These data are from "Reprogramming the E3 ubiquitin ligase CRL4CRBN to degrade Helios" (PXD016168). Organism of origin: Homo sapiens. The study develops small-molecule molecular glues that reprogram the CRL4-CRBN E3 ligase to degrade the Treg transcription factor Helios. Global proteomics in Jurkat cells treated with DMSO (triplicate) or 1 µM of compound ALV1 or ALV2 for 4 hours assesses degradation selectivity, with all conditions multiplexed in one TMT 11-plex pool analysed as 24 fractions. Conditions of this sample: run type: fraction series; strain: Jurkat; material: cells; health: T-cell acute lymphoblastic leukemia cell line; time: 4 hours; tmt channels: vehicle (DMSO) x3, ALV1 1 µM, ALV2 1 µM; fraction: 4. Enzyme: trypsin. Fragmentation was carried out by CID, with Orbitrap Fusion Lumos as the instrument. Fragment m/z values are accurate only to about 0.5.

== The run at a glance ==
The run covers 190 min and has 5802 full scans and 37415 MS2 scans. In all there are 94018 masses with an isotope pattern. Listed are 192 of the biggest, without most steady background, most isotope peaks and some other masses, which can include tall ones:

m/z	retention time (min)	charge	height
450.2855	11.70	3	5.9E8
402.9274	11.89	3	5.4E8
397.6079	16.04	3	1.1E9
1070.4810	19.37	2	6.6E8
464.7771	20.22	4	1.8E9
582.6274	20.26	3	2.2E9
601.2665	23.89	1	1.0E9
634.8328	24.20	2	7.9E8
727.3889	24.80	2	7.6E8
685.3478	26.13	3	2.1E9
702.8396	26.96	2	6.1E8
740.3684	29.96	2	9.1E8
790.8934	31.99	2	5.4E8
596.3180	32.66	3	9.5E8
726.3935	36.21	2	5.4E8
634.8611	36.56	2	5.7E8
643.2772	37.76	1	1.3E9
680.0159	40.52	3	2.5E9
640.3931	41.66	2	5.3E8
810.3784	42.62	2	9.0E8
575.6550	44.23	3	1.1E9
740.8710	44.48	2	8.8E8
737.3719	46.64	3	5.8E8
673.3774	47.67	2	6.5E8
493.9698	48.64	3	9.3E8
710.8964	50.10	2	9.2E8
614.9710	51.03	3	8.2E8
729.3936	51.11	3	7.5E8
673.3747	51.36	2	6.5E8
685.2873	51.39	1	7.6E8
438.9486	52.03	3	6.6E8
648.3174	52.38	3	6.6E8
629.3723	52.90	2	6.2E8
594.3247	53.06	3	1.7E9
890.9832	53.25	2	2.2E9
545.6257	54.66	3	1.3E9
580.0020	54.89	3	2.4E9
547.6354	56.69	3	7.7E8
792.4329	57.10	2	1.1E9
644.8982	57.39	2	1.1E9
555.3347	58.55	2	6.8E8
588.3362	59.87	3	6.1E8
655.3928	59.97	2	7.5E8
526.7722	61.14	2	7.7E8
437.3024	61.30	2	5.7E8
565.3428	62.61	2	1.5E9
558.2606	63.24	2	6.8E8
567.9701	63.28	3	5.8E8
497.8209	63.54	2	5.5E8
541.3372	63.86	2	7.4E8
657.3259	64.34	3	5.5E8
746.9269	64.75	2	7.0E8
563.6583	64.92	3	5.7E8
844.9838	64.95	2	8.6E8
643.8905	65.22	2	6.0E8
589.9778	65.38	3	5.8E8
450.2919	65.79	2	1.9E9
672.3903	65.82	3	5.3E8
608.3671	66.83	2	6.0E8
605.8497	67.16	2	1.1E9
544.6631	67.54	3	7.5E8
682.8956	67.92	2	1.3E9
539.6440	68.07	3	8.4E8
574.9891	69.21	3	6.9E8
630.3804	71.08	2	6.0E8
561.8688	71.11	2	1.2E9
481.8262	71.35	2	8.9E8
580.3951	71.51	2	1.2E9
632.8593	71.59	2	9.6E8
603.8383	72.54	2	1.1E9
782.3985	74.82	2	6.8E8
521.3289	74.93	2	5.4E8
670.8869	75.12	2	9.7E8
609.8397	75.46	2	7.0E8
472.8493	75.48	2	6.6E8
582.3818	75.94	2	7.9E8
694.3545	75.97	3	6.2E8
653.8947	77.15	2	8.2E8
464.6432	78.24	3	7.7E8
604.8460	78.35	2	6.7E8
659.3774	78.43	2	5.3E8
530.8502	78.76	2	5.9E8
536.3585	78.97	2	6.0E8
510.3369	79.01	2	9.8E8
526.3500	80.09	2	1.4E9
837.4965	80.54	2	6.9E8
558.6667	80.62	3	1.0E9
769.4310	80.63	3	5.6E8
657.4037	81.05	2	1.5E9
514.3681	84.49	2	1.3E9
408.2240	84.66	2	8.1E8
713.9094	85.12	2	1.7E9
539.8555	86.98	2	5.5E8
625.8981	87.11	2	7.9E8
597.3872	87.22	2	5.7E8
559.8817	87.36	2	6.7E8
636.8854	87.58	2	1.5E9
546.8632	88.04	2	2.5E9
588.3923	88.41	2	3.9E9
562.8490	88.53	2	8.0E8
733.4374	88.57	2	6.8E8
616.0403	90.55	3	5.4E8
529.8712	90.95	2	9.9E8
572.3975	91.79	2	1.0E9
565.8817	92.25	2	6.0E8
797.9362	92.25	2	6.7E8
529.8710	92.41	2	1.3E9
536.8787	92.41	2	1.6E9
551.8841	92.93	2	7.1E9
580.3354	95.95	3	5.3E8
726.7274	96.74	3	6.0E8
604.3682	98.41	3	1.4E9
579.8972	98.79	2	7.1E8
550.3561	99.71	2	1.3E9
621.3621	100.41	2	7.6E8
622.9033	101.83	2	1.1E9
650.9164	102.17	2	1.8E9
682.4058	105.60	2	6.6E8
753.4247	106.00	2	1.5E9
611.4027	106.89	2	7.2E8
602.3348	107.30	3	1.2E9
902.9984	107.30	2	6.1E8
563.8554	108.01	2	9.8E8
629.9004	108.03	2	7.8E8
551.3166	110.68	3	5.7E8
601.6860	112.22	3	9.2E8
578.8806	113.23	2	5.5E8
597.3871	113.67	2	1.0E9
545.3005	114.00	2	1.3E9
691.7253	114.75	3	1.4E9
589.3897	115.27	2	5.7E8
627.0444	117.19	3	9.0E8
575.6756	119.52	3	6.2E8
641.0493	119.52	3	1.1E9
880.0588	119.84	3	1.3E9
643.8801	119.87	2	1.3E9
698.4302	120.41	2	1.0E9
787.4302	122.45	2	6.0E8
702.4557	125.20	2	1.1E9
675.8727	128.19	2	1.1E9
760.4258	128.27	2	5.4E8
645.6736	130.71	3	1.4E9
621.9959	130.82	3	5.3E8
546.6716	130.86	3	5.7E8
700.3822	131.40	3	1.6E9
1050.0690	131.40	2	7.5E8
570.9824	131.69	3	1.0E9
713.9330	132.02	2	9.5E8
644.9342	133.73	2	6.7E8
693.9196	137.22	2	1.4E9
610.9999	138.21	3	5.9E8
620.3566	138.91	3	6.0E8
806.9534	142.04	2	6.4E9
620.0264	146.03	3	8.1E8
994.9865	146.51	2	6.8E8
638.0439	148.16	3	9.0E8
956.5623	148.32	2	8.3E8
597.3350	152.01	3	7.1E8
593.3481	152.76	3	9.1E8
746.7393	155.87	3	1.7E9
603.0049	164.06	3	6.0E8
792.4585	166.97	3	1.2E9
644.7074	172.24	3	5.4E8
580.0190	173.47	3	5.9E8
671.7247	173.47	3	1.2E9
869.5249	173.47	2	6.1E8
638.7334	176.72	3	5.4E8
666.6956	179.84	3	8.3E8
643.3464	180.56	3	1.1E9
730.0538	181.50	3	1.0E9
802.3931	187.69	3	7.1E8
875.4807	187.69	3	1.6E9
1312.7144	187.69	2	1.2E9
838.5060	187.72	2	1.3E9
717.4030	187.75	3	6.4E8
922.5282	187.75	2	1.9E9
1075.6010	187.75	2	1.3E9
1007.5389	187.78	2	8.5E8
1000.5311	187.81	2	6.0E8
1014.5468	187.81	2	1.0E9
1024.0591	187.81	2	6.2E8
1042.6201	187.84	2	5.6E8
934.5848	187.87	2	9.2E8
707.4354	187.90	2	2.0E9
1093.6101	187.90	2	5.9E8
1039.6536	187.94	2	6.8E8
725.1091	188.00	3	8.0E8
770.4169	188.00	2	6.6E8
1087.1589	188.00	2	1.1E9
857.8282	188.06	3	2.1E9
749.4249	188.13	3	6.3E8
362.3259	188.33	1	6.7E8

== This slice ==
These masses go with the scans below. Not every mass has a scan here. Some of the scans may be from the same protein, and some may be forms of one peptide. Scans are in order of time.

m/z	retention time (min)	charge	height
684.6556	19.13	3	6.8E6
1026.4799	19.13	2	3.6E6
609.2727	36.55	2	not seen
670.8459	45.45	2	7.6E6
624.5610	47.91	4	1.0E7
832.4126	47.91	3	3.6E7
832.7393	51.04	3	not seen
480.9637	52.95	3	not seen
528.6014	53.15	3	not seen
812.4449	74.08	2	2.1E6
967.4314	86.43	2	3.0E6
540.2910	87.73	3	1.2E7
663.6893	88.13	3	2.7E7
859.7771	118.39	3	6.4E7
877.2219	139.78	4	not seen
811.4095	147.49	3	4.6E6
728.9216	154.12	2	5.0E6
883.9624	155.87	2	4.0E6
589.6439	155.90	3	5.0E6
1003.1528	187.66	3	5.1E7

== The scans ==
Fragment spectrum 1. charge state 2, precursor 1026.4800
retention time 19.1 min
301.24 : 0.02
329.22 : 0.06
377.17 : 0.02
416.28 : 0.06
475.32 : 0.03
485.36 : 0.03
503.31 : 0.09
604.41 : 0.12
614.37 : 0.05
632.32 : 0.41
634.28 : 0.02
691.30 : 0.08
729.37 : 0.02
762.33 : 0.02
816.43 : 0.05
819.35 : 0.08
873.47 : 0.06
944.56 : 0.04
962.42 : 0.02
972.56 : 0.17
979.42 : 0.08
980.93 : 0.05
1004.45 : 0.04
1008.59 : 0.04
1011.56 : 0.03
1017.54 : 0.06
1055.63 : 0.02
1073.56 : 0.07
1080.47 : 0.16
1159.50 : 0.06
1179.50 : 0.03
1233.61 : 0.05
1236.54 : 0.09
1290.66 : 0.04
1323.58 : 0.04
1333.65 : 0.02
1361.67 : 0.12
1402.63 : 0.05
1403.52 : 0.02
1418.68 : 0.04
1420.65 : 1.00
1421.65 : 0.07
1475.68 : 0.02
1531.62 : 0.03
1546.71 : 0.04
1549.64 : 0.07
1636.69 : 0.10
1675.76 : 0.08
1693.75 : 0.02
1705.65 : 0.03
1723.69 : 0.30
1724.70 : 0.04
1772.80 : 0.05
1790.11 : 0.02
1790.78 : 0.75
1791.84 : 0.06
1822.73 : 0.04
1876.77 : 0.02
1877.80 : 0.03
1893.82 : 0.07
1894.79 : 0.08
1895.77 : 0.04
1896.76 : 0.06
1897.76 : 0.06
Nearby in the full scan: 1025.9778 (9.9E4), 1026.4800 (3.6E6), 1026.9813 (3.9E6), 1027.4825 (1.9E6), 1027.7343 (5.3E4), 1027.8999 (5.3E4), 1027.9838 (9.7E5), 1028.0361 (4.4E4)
Peak identities: 301.24 = a1, 329.22 = b1, 377.17 = y3, 416.28 = b2, 475.32 = a3, 485.36 = b3-H2O, 503.31 = b3, 604.41 = a4, 614.37 = b4-H2O, 632.32 = b4, 634.28 = y6, 691.30 = y7, 729.37 = b5, 762.33 = y8, 816.43 = b6, 819.35 = y9, 873.47 = b7, 944.56 = a8, 962.42 = y10-NH3, 972.56 = b8, 979.42 = y10, 1017.54 = precursor-H2O²⁺, 1055.63 = b9-H2O, 1073.56 = b9, 1080.47 = y11, 1179.50 = y12, 1233.61 = b10, 1236.54 = y13, 1290.66 = b11, 1323.58 = y14, 1333.65 = a12, 1361.67 = b12, 1402.63 = y15-H2O, 1418.68 = b13, 1420.65 = y15, 1421.65 = y15 iso1, 1475.68 = b14, 1531.62 = y16-H2O, 1546.71 = b15, 1549.64 = y16, 1636.69 = y17, 1675.76 = b16, 1705.65 = y18-H2O, 1723.69 = y18, 1724.70 = y18 iso1, 1772.80 = b17-H2O, 1790.78 = b17, 1791.84 = b17 iso1, 1877.80 = b18
Candidates, best first:
1. (tmt)-VSSEPSGVTC(cam)GAGGAEDSR - 0.99

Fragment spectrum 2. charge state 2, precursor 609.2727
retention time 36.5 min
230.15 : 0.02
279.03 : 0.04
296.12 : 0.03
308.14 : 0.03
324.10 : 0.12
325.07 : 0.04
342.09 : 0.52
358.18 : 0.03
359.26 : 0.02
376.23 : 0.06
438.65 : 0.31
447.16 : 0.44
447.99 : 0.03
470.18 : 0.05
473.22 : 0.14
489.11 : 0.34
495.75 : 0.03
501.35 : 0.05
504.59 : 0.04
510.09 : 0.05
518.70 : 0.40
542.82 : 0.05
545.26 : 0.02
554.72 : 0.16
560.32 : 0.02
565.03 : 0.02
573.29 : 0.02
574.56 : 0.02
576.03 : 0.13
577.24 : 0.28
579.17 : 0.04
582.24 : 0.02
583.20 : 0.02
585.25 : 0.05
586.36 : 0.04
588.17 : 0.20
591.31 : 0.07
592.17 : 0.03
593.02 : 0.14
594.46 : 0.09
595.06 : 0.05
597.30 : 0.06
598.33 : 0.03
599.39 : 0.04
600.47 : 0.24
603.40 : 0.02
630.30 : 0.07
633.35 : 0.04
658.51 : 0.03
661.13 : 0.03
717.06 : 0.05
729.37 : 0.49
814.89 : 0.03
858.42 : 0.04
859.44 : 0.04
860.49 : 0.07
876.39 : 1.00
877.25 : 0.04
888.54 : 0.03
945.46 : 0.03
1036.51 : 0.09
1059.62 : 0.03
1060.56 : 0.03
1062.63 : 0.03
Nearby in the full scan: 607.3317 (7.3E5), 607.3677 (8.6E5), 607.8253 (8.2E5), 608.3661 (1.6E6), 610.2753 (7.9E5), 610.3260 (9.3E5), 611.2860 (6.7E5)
Peak identities: 324.10 = y2-H2O, 342.09 = y2, 473.22 = a3, 489.11 = y3, 501.35 = b3, 588.17 = y4, 600.47 = precursor-H2O²⁺, 630.30 = b4, 729.37 = b5, 858.42 = b6-H2O, 876.39 = b6, 877.25 = b6 iso1, 1036.51 = b7
Candidates, best first:
1. (tmt)-AAEEVM(ox)C(cam)Y - 0.99

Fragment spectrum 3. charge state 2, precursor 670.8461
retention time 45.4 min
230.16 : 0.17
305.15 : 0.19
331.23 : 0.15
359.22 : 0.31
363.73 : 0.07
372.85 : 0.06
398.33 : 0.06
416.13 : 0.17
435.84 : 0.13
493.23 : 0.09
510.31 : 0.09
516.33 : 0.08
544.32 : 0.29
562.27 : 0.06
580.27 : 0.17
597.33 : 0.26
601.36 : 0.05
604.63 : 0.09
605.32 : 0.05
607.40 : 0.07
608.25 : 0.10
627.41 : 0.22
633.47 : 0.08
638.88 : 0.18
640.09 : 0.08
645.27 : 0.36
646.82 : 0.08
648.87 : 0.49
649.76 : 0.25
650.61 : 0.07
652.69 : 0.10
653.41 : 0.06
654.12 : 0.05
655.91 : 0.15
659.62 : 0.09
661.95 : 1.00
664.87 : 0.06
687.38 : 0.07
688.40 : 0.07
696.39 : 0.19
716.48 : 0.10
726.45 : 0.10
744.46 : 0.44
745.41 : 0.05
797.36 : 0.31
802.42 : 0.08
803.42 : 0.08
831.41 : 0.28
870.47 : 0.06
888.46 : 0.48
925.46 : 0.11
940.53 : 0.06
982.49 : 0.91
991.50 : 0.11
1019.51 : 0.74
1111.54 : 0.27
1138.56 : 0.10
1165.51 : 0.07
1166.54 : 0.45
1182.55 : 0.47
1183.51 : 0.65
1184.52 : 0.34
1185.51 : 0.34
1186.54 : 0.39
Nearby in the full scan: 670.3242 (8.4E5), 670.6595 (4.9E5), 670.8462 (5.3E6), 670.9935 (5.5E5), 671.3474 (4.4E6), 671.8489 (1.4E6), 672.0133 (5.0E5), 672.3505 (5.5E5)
Peak identities: 305.15 = y2-NH3, 331.23 = a1, 359.22 = b1, 398.33 = b2-H2O, 416.13 = b2, 493.23 = y4-NH3, 510.31 = y4, 516.33 = a3, 544.32 = b3, 580.27 = y5-NH3, 597.33 = y5, 627.41 = b4-H2O, 645.27 = b4, 661.95 = precursor-H2O²⁺, 696.39 = y6, 726.45 = b5-H2O, 744.46 = b5, 745.41 = b5 iso1, 797.36 = y7, 803.42 = a6, 831.41 = b6, 870.47 = b7-H2O, 888.46 = b7, 925.46 = y8, 982.49 = y9, 991.50 = a8, 1019.51 = b8, 1138.56 = a9, 1166.54 = b9
Candidates, best first:
1. (tmt)-EGQTVSGMFR - 0.99

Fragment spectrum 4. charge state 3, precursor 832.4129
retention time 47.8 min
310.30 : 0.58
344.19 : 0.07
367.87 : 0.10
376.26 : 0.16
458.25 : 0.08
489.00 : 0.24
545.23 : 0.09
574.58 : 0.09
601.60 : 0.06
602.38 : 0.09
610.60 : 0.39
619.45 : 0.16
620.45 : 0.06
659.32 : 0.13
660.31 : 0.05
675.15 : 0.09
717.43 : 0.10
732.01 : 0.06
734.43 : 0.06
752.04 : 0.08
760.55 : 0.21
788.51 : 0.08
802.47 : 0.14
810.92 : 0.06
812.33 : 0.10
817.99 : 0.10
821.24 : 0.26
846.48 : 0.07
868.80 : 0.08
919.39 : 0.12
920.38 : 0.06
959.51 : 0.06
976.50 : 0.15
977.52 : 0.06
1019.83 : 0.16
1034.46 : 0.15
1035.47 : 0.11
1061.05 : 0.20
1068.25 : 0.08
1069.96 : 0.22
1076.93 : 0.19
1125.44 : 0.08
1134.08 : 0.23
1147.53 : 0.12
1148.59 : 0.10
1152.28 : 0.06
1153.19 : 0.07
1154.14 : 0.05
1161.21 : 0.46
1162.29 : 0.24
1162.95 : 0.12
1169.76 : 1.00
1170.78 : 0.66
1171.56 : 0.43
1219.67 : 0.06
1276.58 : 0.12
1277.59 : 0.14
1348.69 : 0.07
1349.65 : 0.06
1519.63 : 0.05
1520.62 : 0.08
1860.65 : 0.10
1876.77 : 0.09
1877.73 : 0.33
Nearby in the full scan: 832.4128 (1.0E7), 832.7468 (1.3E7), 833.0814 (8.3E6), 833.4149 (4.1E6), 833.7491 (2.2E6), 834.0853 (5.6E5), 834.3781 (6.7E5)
Peak identities: 310.30 = y3²⁺, 344.19 = b1, 367.87 = y4²⁺, 376.26 = y1, 458.25 = b2, 489.00 = y6²⁺, 545.23 = b3, 574.58 = b8²⁺, 602.38 = y3-NH3, 610.60 = y8²⁺, 619.45 = y3, 620.45 = y3 iso1, 659.32 = b4, 660.31 = b4 iso1, 675.15 = y9²⁺, 717.43 = y4-NH3, 734.43 = y4, 760.55 = b11²⁺, 788.51 = y11²⁺, 846.48 = y5-NH3, 868.80 = y12²⁺, 919.39 = y13²⁺, 959.51 = y6-NH3, 1019.83 = y15²⁺, 1034.46 = b7, 1035.47 = b7 iso1, 1076.93 = y16²⁺, 1147.53 = b8, 1148.59 = b8 iso1, 1219.67 = y8, 1276.58 = b9, 1348.69 = y9, 1349.65 = y9 iso1, 1519.63 = b11, 1876.77 = b14
Candidates, best first:
1. (tmt)-NNSNTC(cam)NIENELEDSRK(tmt) - 0.99

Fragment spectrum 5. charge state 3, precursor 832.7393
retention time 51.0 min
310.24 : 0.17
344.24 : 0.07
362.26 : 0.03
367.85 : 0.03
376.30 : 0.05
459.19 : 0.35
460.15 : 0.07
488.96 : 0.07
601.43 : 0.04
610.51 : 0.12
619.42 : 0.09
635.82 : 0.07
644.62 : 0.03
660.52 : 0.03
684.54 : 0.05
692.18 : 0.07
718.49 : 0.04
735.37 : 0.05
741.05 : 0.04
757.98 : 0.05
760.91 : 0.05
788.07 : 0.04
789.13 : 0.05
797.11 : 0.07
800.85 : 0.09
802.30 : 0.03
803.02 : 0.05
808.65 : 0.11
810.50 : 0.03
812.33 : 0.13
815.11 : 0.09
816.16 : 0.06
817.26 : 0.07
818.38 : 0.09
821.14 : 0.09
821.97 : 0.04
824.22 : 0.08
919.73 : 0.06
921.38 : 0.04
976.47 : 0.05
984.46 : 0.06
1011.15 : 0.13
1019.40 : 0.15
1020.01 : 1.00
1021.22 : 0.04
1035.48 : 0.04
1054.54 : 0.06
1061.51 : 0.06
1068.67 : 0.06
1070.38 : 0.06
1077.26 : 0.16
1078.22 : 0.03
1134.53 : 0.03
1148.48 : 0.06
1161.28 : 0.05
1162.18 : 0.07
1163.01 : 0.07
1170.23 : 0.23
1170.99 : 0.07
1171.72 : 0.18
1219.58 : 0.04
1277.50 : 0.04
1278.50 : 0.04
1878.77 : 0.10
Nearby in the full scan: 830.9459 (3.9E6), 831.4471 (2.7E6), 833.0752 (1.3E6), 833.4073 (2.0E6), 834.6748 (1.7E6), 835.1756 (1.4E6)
Relative to scan 4, this peptide measures about 0.98 Da heavier. Recurring here: that scan's y3, y3²⁺, y4²⁺, y6²⁺, y8, y8²⁺, y15²⁺ and y16²⁺.
Peak identities: 310.24 = y3²⁺, 344.24 = b1, 367.85 = y4²⁺, 376.30 = y1, 459.19 = b2, 460.15 = b2 iso1, 488.96 = y6²⁺, 610.51 = y8²⁺, 619.42 = y3, 660.52 = b4, 718.49 = y16³⁺, 760.91 = b11²⁺, 808.65 = b12-H2O²⁺, 921.38 = b6, 976.47 = y6, 1019.40 = y15²⁺, 1035.48 = b7, 1077.26 = y16²⁺, 1148.48 = b8, 1219.58 = y8, 1277.50 = b9
Candidates, best first:
1. (tmt)-NN(deam)SNTC(cam)NIENELEDSRK(tmt) - 0.90

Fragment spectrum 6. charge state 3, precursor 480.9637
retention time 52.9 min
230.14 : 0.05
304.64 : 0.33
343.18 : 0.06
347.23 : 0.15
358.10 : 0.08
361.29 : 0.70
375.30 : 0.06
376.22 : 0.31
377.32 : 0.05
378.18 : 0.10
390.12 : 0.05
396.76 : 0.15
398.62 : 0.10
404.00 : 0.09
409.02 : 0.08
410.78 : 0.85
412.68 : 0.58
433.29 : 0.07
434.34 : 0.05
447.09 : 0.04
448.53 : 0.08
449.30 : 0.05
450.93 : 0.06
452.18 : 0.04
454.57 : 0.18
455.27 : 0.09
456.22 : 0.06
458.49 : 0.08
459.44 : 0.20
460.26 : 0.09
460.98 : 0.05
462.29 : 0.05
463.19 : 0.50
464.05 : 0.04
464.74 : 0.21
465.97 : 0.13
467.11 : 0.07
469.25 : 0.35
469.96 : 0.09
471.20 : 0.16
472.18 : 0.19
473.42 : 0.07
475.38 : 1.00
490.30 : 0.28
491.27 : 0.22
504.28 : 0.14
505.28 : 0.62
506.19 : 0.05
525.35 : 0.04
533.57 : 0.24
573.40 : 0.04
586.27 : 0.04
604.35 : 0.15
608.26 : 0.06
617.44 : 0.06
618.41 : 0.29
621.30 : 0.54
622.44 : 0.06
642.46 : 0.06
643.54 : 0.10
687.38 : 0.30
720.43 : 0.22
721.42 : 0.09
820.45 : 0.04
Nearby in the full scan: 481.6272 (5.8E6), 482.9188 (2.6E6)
Peak identities: 304.64 = b3²⁺, 343.18 = b1, 376.22 = y1, 377.32 = y1 iso1, 410.78 = b5²⁺, 462.29 = b2-H2O, 490.30 = y2, 533.57 = b7²⁺, 604.35 = y3-NH3, 608.26 = b3, 621.30 = y3, 622.44 = y3 iso1, 720.43 = y4, 820.45 = b5
Candidates, best first:
1. (tmt)-LHQLVMNK(tmt) - 0.99

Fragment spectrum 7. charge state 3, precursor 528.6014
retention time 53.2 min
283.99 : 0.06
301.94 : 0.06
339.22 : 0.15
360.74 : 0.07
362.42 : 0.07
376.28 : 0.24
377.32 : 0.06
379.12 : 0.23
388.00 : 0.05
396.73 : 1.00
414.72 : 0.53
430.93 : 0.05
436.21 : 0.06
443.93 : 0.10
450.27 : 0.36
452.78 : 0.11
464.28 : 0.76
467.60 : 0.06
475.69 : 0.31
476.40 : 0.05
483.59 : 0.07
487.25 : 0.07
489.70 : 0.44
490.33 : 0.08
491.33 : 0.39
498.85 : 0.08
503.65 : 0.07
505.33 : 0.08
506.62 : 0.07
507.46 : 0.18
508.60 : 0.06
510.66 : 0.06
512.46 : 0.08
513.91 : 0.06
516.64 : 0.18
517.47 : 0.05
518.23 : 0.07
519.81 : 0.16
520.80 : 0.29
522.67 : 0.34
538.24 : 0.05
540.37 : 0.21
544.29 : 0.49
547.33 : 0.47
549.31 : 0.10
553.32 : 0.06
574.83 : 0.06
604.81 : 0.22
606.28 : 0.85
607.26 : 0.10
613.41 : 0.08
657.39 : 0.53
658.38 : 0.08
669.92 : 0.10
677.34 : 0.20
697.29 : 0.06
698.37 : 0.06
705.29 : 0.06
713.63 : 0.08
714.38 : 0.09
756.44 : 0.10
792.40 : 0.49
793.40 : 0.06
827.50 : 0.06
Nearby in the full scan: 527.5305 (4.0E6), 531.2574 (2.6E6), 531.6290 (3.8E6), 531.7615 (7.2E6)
Peak identities: 339.22 = b3²⁺, 376.28 = y1, 396.73 = y4²⁺ or b4²⁺, 489.70 = b5²⁺, 491.33 = y2, 540.37 = b2, 547.33 = b6²⁺, 606.28 = y3, 607.26 = y3 iso1, 677.34 = b3, 792.40 = y4 or b4
Candidates, best first:
1. (tmt)-FYHDWN(deam)DK(tmt) - 0.99

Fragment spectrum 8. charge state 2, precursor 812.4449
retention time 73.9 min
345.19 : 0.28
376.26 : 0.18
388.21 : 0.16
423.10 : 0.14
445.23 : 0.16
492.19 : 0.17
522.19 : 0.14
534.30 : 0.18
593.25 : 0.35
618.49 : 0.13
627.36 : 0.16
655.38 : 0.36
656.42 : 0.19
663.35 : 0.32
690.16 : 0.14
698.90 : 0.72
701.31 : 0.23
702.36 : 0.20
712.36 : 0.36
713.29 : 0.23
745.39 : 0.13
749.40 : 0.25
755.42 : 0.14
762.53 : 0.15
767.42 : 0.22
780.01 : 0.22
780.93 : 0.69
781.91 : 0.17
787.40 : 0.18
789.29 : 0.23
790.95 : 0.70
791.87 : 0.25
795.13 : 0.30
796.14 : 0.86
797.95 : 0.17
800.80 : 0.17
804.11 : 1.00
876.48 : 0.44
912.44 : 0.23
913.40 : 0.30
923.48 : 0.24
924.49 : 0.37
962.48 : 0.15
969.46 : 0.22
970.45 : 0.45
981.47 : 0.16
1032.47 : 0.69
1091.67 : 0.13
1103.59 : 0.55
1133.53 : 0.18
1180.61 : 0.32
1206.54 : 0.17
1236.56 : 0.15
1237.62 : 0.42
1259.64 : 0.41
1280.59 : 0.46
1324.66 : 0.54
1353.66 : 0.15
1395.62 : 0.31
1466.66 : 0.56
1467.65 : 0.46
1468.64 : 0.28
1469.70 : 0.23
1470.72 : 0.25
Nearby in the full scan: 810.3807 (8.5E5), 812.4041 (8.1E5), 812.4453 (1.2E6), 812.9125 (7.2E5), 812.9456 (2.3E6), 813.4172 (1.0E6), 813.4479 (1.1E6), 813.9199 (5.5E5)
Peak identities: 388.21 = b2, 445.23 = b3, 627.36 = a5, 655.38 = b5, 656.42 = b5 iso1, 701.31 = y6, 712.36 = b6, 912.44 = y8, 923.48 = b8, 969.46 = y9, 1091.67 = b10, 1236.56 = y12
Candidates, best first:
1. (tmt)-ASGPLGPNPANFPR - 0.90

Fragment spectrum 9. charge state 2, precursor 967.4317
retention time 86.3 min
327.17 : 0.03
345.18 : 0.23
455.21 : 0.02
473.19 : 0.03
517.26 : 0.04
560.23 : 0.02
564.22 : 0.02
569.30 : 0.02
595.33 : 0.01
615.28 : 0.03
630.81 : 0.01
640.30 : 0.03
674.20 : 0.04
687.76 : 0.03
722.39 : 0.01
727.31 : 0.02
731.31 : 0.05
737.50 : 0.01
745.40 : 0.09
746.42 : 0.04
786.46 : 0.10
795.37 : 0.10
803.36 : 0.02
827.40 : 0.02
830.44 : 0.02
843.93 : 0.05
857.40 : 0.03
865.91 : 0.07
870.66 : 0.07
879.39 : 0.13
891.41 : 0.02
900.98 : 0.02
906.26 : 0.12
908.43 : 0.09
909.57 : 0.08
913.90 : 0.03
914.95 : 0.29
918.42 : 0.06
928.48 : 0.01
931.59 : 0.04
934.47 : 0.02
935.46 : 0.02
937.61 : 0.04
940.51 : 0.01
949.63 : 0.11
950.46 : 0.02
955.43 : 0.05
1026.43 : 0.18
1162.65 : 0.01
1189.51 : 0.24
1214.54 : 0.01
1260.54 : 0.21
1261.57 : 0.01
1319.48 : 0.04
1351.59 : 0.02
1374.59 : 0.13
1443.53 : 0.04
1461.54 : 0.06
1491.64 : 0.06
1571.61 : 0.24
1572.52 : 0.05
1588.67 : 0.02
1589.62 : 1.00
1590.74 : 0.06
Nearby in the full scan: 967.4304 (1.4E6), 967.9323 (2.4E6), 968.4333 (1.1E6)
Peak identities: 327.17 = y4-H2O, 345.18 = y4, 455.21 = y5-H2O, 473.19 = y5, 517.26 = b3-H3PO4, 560.23 = y6, 615.28 = b3, 674.20 = y7, 727.31 = y8-H2O, 745.40 = y8, 746.42 = y8 iso1, 827.40 = b5, 857.40 = b6-H3PO4, 908.43 = y9, 928.48 = b7-H3PO4, 955.43 = b6, 1026.43 = b7, 1162.65 = b9-H3PO4, 1189.51 = b8, 1260.54 = b9, 1261.57 = b9 iso1, 1319.48 = y13, 1374.59 = b10, 1443.53 = b11-H2O, 1461.54 = b11, 1491.64 = b12-H3PO4, 1571.61 = b12-H2O, 1572.52 = b12-H2O iso1, 1588.67 = b13-H3PO4, 1589.62 = b12, 1590.74 = b12 iso1
Candidates, best first:
1. (tmt)-AS(ph)FPDQAYANSQPAAS - 0.95

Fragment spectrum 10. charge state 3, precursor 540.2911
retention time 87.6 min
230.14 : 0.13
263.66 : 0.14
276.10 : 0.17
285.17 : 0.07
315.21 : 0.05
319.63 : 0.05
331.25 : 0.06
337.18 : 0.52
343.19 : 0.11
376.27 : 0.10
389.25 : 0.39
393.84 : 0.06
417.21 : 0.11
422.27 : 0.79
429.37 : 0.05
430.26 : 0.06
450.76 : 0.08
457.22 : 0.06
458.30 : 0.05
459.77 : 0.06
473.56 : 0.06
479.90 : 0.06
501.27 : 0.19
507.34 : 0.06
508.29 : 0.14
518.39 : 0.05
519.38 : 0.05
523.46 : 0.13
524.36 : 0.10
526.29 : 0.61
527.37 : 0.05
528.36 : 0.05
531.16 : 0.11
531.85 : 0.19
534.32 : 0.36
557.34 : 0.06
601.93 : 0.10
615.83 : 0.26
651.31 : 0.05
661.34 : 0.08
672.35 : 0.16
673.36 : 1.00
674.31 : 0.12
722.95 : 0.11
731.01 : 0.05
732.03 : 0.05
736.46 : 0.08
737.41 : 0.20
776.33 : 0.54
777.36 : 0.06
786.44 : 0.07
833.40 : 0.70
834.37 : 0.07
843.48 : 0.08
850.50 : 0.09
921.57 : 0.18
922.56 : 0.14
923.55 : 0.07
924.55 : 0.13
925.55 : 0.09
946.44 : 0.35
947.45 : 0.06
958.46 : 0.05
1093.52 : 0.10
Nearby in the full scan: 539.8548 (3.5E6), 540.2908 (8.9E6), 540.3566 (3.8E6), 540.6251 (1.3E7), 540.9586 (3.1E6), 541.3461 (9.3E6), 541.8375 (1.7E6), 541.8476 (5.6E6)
Peak identities: 263.66 = y4²⁺, 276.10 = y2, 315.21 = a1, 337.18 = y5²⁺, 343.19 = b1, 389.25 = y3, 393.84 = y6²⁺, 417.21 = b6²⁺, 422.27 = y7²⁺, 430.26 = b2, 479.90 = y8²⁺, 501.27 = b3, 508.29 = y4-H2O, 526.29 = y4, 527.37 = y4 iso1, 534.32 = precursor-H2O³⁺, 615.83 = b9²⁺, 661.34 = b4, 672.35 = b10²⁺, 673.36 = y5, 674.31 = y5 iso1, 722.95 = b11²⁺, 776.33 = b5, 777.36 = b5 iso1, 786.44 = y6, 833.40 = b6, 834.37 = b6 iso1, 843.48 = y7, 946.44 = b7, 947.45 = b7 iso1, 958.46 = y8, 1093.52 = b8
Candidates, best first:
1. (tmt)-ISAC(cam)DGIFHLTR - 0.99

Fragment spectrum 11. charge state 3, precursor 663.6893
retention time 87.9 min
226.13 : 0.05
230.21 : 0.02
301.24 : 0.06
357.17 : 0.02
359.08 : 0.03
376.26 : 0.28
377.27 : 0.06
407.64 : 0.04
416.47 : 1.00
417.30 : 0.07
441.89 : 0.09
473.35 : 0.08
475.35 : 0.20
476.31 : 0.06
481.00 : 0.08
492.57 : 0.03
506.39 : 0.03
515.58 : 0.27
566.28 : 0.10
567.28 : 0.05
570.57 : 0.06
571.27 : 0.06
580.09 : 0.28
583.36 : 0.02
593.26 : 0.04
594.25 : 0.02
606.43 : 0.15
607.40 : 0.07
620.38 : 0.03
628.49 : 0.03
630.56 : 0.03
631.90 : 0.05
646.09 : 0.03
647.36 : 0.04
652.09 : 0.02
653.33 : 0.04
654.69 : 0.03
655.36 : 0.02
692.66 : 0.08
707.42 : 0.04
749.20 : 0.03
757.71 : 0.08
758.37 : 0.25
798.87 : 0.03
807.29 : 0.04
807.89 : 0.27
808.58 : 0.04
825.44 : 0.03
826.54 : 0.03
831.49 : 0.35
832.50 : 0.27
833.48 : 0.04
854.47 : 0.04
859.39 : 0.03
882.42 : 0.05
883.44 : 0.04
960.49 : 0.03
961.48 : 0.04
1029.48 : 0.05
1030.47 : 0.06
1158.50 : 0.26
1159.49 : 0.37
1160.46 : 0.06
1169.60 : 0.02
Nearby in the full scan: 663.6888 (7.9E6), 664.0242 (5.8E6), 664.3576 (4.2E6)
Peak identities: 301.24 = b1, 376.26 = y1, 377.27 = y1 iso1, 416.47 = y5²⁺, 441.89 = b8²⁺, 475.35 = y2, 476.31 = y2 iso1, 515.58 = b9²⁺, 566.28 = b4, 580.09 = b10²⁺, 606.43 = y3, 607.40 = y3 iso1, 653.33 = b5, 692.66 = b12²⁺, 807.89 = b14²⁺, 825.44 = b7, 831.49 = y5, 882.42 = b8, 960.49 = y6, 1029.48 = b9, 1158.50 = b10
Candidates, best first:
1. (tmt)-APPASGDGFEPQMVK(tmt) - 0.99

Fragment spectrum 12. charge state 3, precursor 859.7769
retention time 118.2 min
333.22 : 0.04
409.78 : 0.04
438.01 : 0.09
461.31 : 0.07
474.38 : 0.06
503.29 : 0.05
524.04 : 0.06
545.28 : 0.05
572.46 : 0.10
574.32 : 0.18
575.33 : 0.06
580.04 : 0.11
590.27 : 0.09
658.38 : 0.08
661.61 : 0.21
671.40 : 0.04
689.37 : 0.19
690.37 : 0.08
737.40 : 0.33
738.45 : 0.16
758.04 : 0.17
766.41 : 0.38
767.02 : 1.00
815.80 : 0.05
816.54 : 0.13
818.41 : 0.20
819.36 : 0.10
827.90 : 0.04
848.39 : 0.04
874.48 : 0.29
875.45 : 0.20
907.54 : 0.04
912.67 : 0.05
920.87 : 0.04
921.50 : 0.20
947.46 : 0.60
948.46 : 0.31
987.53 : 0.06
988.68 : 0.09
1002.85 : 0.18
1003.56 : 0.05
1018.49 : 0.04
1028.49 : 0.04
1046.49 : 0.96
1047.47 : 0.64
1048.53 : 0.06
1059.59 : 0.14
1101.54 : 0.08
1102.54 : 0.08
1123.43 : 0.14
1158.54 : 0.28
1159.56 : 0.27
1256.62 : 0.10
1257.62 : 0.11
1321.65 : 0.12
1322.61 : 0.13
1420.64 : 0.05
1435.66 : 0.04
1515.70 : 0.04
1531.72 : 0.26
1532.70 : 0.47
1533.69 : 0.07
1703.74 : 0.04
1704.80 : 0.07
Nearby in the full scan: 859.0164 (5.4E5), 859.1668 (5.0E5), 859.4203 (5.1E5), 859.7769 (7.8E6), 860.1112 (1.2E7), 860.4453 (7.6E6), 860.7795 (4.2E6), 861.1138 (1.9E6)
Peak identities: 333.22 = y3, 409.78 = b6²⁺, 438.01 = y7²⁺, 461.31 = y4, 503.29 = b3, 572.46 = b9²⁺, 574.32 = y5, 575.33 = y5 iso1, 580.04 = y10²⁺, 590.27 = b4, 661.61 = y11²⁺, 671.40 = b5-H2O, 689.37 = b5, 690.37 = b5 iso1, 737.40 = y6, 738.45 = y6 iso1, 766.41 = y13²⁺, 815.80 = y14²⁺, 818.41 = b6, 819.36 = b6 iso1, 874.48 = y7, 875.45 = y7 iso1, 920.87 = b15²⁺, 947.46 = b7, 948.46 = b7 iso1, 987.53 = y8, 1002.85 = b16²⁺, 1018.49 = a8, 1028.49 = b8-H2O, 1046.49 = b8, 1047.47 = b8 iso1, 1101.54 = y9, 1102.54 = y19²⁺, 1123.43 = b18²⁺, 1158.54 = y10, 1256.62 = b10, 1321.65 = y11, 1531.72 = y13, 1703.74 = b14
Candidates, best first:
1. (tmt)-SGESVEEVPLYGNLHYLQTGR - 0.99

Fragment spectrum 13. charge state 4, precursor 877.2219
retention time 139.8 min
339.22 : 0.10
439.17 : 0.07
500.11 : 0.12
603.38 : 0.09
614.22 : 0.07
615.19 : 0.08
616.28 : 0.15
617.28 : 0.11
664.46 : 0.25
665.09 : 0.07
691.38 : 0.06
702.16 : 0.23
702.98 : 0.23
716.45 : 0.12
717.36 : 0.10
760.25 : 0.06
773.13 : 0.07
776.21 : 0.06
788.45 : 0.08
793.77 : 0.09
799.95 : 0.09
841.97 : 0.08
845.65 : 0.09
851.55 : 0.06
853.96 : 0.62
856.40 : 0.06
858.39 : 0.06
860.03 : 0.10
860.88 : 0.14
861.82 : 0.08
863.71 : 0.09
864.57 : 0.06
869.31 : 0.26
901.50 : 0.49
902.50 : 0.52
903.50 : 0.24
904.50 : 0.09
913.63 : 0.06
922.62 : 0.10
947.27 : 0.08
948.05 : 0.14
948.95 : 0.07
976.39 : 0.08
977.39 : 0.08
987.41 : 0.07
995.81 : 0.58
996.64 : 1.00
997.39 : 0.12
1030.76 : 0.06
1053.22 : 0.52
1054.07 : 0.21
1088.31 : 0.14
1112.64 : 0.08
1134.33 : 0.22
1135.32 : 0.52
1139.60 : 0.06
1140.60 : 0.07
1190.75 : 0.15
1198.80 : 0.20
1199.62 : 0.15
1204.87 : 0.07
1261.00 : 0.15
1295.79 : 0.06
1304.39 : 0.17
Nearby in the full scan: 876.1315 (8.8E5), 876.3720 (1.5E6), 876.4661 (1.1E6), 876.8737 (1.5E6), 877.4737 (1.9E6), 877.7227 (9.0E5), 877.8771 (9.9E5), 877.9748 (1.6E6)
Peak identities: 603.38 = b3, 702.16 = y20³⁺ or b10²⁺, 716.45 = b4, 853.96 = y16-H2O²⁺, 869.31 = y24³⁺, 901.50 = b6, 947.27 = y18²⁺, 995.81 = y19²⁺, 997.39 = b16²⁺, 1134.33 = y21²⁺
Candidates, best first:
1. (tmt)-YPLLGQPLQYNPPAVLHGHIPNQQGQPGSR - 0.90

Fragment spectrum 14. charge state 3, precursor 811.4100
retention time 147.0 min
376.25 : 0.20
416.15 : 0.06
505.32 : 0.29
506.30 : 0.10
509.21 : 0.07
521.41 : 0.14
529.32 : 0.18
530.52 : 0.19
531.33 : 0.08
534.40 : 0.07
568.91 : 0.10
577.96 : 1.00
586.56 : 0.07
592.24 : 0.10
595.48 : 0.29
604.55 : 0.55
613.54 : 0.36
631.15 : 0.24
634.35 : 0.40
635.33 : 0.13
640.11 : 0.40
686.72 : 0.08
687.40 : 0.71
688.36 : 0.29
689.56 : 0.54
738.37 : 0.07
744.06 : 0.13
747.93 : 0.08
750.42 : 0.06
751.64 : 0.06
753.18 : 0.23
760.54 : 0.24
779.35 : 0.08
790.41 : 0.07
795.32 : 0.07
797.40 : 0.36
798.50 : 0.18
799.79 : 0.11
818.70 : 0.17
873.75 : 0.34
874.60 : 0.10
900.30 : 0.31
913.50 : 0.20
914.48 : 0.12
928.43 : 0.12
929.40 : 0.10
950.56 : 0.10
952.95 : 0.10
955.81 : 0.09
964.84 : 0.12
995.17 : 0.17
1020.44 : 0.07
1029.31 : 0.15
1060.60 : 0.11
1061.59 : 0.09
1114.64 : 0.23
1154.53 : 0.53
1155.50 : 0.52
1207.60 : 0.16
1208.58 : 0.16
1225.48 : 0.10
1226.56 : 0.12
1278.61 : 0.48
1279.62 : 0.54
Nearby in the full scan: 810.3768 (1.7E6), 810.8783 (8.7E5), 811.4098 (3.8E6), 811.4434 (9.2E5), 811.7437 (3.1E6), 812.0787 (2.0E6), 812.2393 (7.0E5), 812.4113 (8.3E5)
Peak identities: 376.25 = y1, 416.15 = b2, 505.32 = y2, 506.30 = y2 iso1, 529.32 = b3, 577.96 = y7²⁺, 595.48 = b9-H2O²⁺, 604.55 = b9²⁺, 613.54 = y8²⁺, 634.35 = y3, 635.33 = y3 iso1, 640.11 = b10²⁺, 686.72 = y9²⁺, 687.40 = b5, 744.06 = b12-H2O²⁺, 753.18 = b12²⁺, 760.54 = y10²⁺, 779.35 = y4-H2O, 797.40 = y4, 798.50 = y4 iso1, 818.70 = b13²⁺, 873.75 = y12²⁺, 900.30 = b14²⁺, 913.50 = b7, 914.48 = b7 iso1, 928.43 = y5, 1060.60 = b8, 1061.59 = b8 iso1, 1154.53 = y7, 1207.60 = b9, 1208.58 = y8-NH3, 1225.48 = y8, 1278.61 = b10
Candidates, best first:
1. (tmt)-SVIGTPEFM(ox)APEMYEEK(tmt) - 0.99

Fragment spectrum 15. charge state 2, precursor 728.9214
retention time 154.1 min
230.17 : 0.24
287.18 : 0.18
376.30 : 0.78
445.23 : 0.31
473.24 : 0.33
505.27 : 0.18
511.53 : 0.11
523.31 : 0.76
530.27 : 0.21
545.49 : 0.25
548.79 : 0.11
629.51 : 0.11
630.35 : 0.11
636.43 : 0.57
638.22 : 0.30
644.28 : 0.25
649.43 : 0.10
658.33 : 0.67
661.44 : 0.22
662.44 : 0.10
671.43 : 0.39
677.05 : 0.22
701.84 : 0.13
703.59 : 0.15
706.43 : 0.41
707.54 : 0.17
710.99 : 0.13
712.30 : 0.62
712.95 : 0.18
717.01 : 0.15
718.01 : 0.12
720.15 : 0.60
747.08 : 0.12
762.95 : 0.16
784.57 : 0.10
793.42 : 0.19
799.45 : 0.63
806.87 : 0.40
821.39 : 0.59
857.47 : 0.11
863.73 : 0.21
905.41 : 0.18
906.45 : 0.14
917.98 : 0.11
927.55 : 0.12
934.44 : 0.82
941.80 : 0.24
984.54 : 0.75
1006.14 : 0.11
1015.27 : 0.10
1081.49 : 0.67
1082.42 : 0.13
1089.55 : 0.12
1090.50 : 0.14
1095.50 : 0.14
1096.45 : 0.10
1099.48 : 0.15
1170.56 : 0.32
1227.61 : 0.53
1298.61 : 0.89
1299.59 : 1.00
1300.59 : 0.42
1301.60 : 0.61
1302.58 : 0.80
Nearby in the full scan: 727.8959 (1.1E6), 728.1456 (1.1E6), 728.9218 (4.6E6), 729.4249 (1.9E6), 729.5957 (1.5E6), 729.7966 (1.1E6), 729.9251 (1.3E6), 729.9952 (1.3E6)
Peak identities: 287.18 = b1, 376.30 = y1, 445.23 = a2, 473.24 = b2, 505.27 = y2-H2O, 523.31 = y2, 530.27 = b3, 636.43 = y3, 658.33 = b4, 720.15 = precursor-H2O²⁺, 793.42 = a5, 799.45 = y4, 821.39 = b5, 927.55 = y5, 934.44 = b6, 984.54 = y6, 1081.49 = b7, 1082.42 = b7 iso1, 1170.56 = y7
Candidates, best first:
1. (tmt)-GWGQYLFK(tmt) - 0.99

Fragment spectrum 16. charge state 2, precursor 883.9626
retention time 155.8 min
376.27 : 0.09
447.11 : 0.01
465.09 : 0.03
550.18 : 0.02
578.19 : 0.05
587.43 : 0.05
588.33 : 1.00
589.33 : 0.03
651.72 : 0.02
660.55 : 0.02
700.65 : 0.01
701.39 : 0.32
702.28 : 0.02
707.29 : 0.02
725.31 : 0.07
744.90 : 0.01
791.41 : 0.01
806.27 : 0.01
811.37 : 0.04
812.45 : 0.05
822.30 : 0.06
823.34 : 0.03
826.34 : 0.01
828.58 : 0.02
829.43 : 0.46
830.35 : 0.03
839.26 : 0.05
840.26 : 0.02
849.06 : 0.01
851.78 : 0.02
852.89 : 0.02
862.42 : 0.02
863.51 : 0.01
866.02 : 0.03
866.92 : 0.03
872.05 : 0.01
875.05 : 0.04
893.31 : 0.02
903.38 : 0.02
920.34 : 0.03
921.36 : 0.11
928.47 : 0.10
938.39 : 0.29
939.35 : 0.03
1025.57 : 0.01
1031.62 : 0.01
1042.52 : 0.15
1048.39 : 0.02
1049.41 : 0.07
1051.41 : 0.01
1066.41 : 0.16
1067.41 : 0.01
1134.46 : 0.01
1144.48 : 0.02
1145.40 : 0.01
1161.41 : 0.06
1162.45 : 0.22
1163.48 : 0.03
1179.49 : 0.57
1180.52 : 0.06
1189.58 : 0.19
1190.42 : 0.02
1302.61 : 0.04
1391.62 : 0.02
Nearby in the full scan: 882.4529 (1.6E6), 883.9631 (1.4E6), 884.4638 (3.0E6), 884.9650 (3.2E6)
Peak identities: 376.27 = y1, 465.09 = b4, 550.18 = a5, 578.19 = b5, 588.33 = y3, 589.33 = y3 iso1, 701.39 = y4, 702.28 = y4 iso1, 725.31 = b6, 812.45 = y5-NH3, 822.30 = b7-NH3, 823.34 = b7-NH3 iso1, 829.43 = y5, 830.35 = y5 iso1, 839.26 = b7, 840.26 = b7 iso1, 875.05 = precursor-H2O²⁺, 920.34 = b8-H2O, 921.36 = b8-NH3, 928.47 = y6, 938.39 = b8, 939.35 = b8 iso1, 1042.52 = y7, 1048.39 = b9-H2O, 1049.41 = b9-NH3, 1066.41 = b9, 1067.41 = b9 iso1, 1161.41 = b10-H2O, 1162.45 = b10-NH3, 1163.48 = b10-NH3 iso1, 1179.49 = b10, 1180.52 = b10 iso1, 1189.58 = y8, 1190.42 = y8 iso1, 1302.61 = y9, 1391.62 = b12
Candidates, best first:
1. DYGEIFNVQLPDK(tmt) - 0.99

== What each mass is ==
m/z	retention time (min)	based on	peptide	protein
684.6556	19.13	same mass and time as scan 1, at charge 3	(tmt)-VSSEPSGVTC(cam)GAGGAEDSR	TXNDC15
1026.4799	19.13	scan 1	(tmt)-VSSEPSGVTC(cam)GAGGAEDSR	TXNDC15
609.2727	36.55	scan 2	(tmt)-AAEEVM(ox)C(cam)Y	SIT1
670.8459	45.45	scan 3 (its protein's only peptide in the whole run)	(tmt)-EGQTVSGMFR	PNMA2 (rests on one peptide)
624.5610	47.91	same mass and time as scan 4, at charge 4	(tmt)-NNSNTC(cam)NIENELEDSRK(tmt)	ATAD2
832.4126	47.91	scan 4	(tmt)-NNSNTC(cam)NIENELEDSRK(tmt)	ATAD2
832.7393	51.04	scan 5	(tmt)-NN(deam)SNTC(cam)NIENELEDSRK(tmt)	ATAD2
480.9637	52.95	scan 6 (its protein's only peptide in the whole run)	(tmt)-LHQLVMNK(tmt)	SSX2IP (rests on one peptide)
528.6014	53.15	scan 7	(tmt)-FYHDWN(deam)DK(tmt)	OLA1
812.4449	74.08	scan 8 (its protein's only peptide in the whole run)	(tmt)-ASGPLGPNPANFPR	DERPC (rests on one peptide)
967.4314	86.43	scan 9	(tmt)-AS(ph)FPDQAYANSQPAAS	SIT1
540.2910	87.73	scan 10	(tmt)-ISAC(cam)DGIFHLTR	OLA1
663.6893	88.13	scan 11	(tmt)-APPASGDGFEPQMVK(tmt)	TRAPPC12
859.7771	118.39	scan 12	(tmt)-SGESVEEVPLYGNLHYLQTGR	SIT1
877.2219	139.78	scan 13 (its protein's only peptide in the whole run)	(tmt)-YPLLGQPLQYNPPAVLHGHIPNQQGQPGSR	R3HDM1 (rests on one peptide)
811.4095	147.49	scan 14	(tmt)-SVIGTPEFM(ox)APEMYEEK(tmt)	WNK1 (or a close relative)
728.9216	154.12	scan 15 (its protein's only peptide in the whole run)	(tmt)-GWGQYLFK(tmt)	BTRC (rests on one peptide)
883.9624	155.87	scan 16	DYGEIFNVQLPDK(tmt)	ATAD2
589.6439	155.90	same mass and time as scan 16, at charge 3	DYGEIFNVQLPDK(tmt)	ATAD2
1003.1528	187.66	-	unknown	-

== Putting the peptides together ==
- Scans 2, 9 and 12: 3 peptides of Signaling threshold-regulating transmembrane adapter 1 (SIT1, Q9Y3P8). These scans cover residues 80-100, 120-127 and 181-196 of its 196 residues.
- Scans 4, 5 and 16: 2 peptides of ATPase family AAA domain-containing protein 2 (ATAD2, Q6PL18). These scans cover residues 914-926 and 1241-1257 of its 1390 residues.
- Scans 7 and 10: 2 peptides of Obg-like ATPase 1 (OLA1, Q9NTK5). These scans cover residues 114-125 and 202-209 of its 396 residues.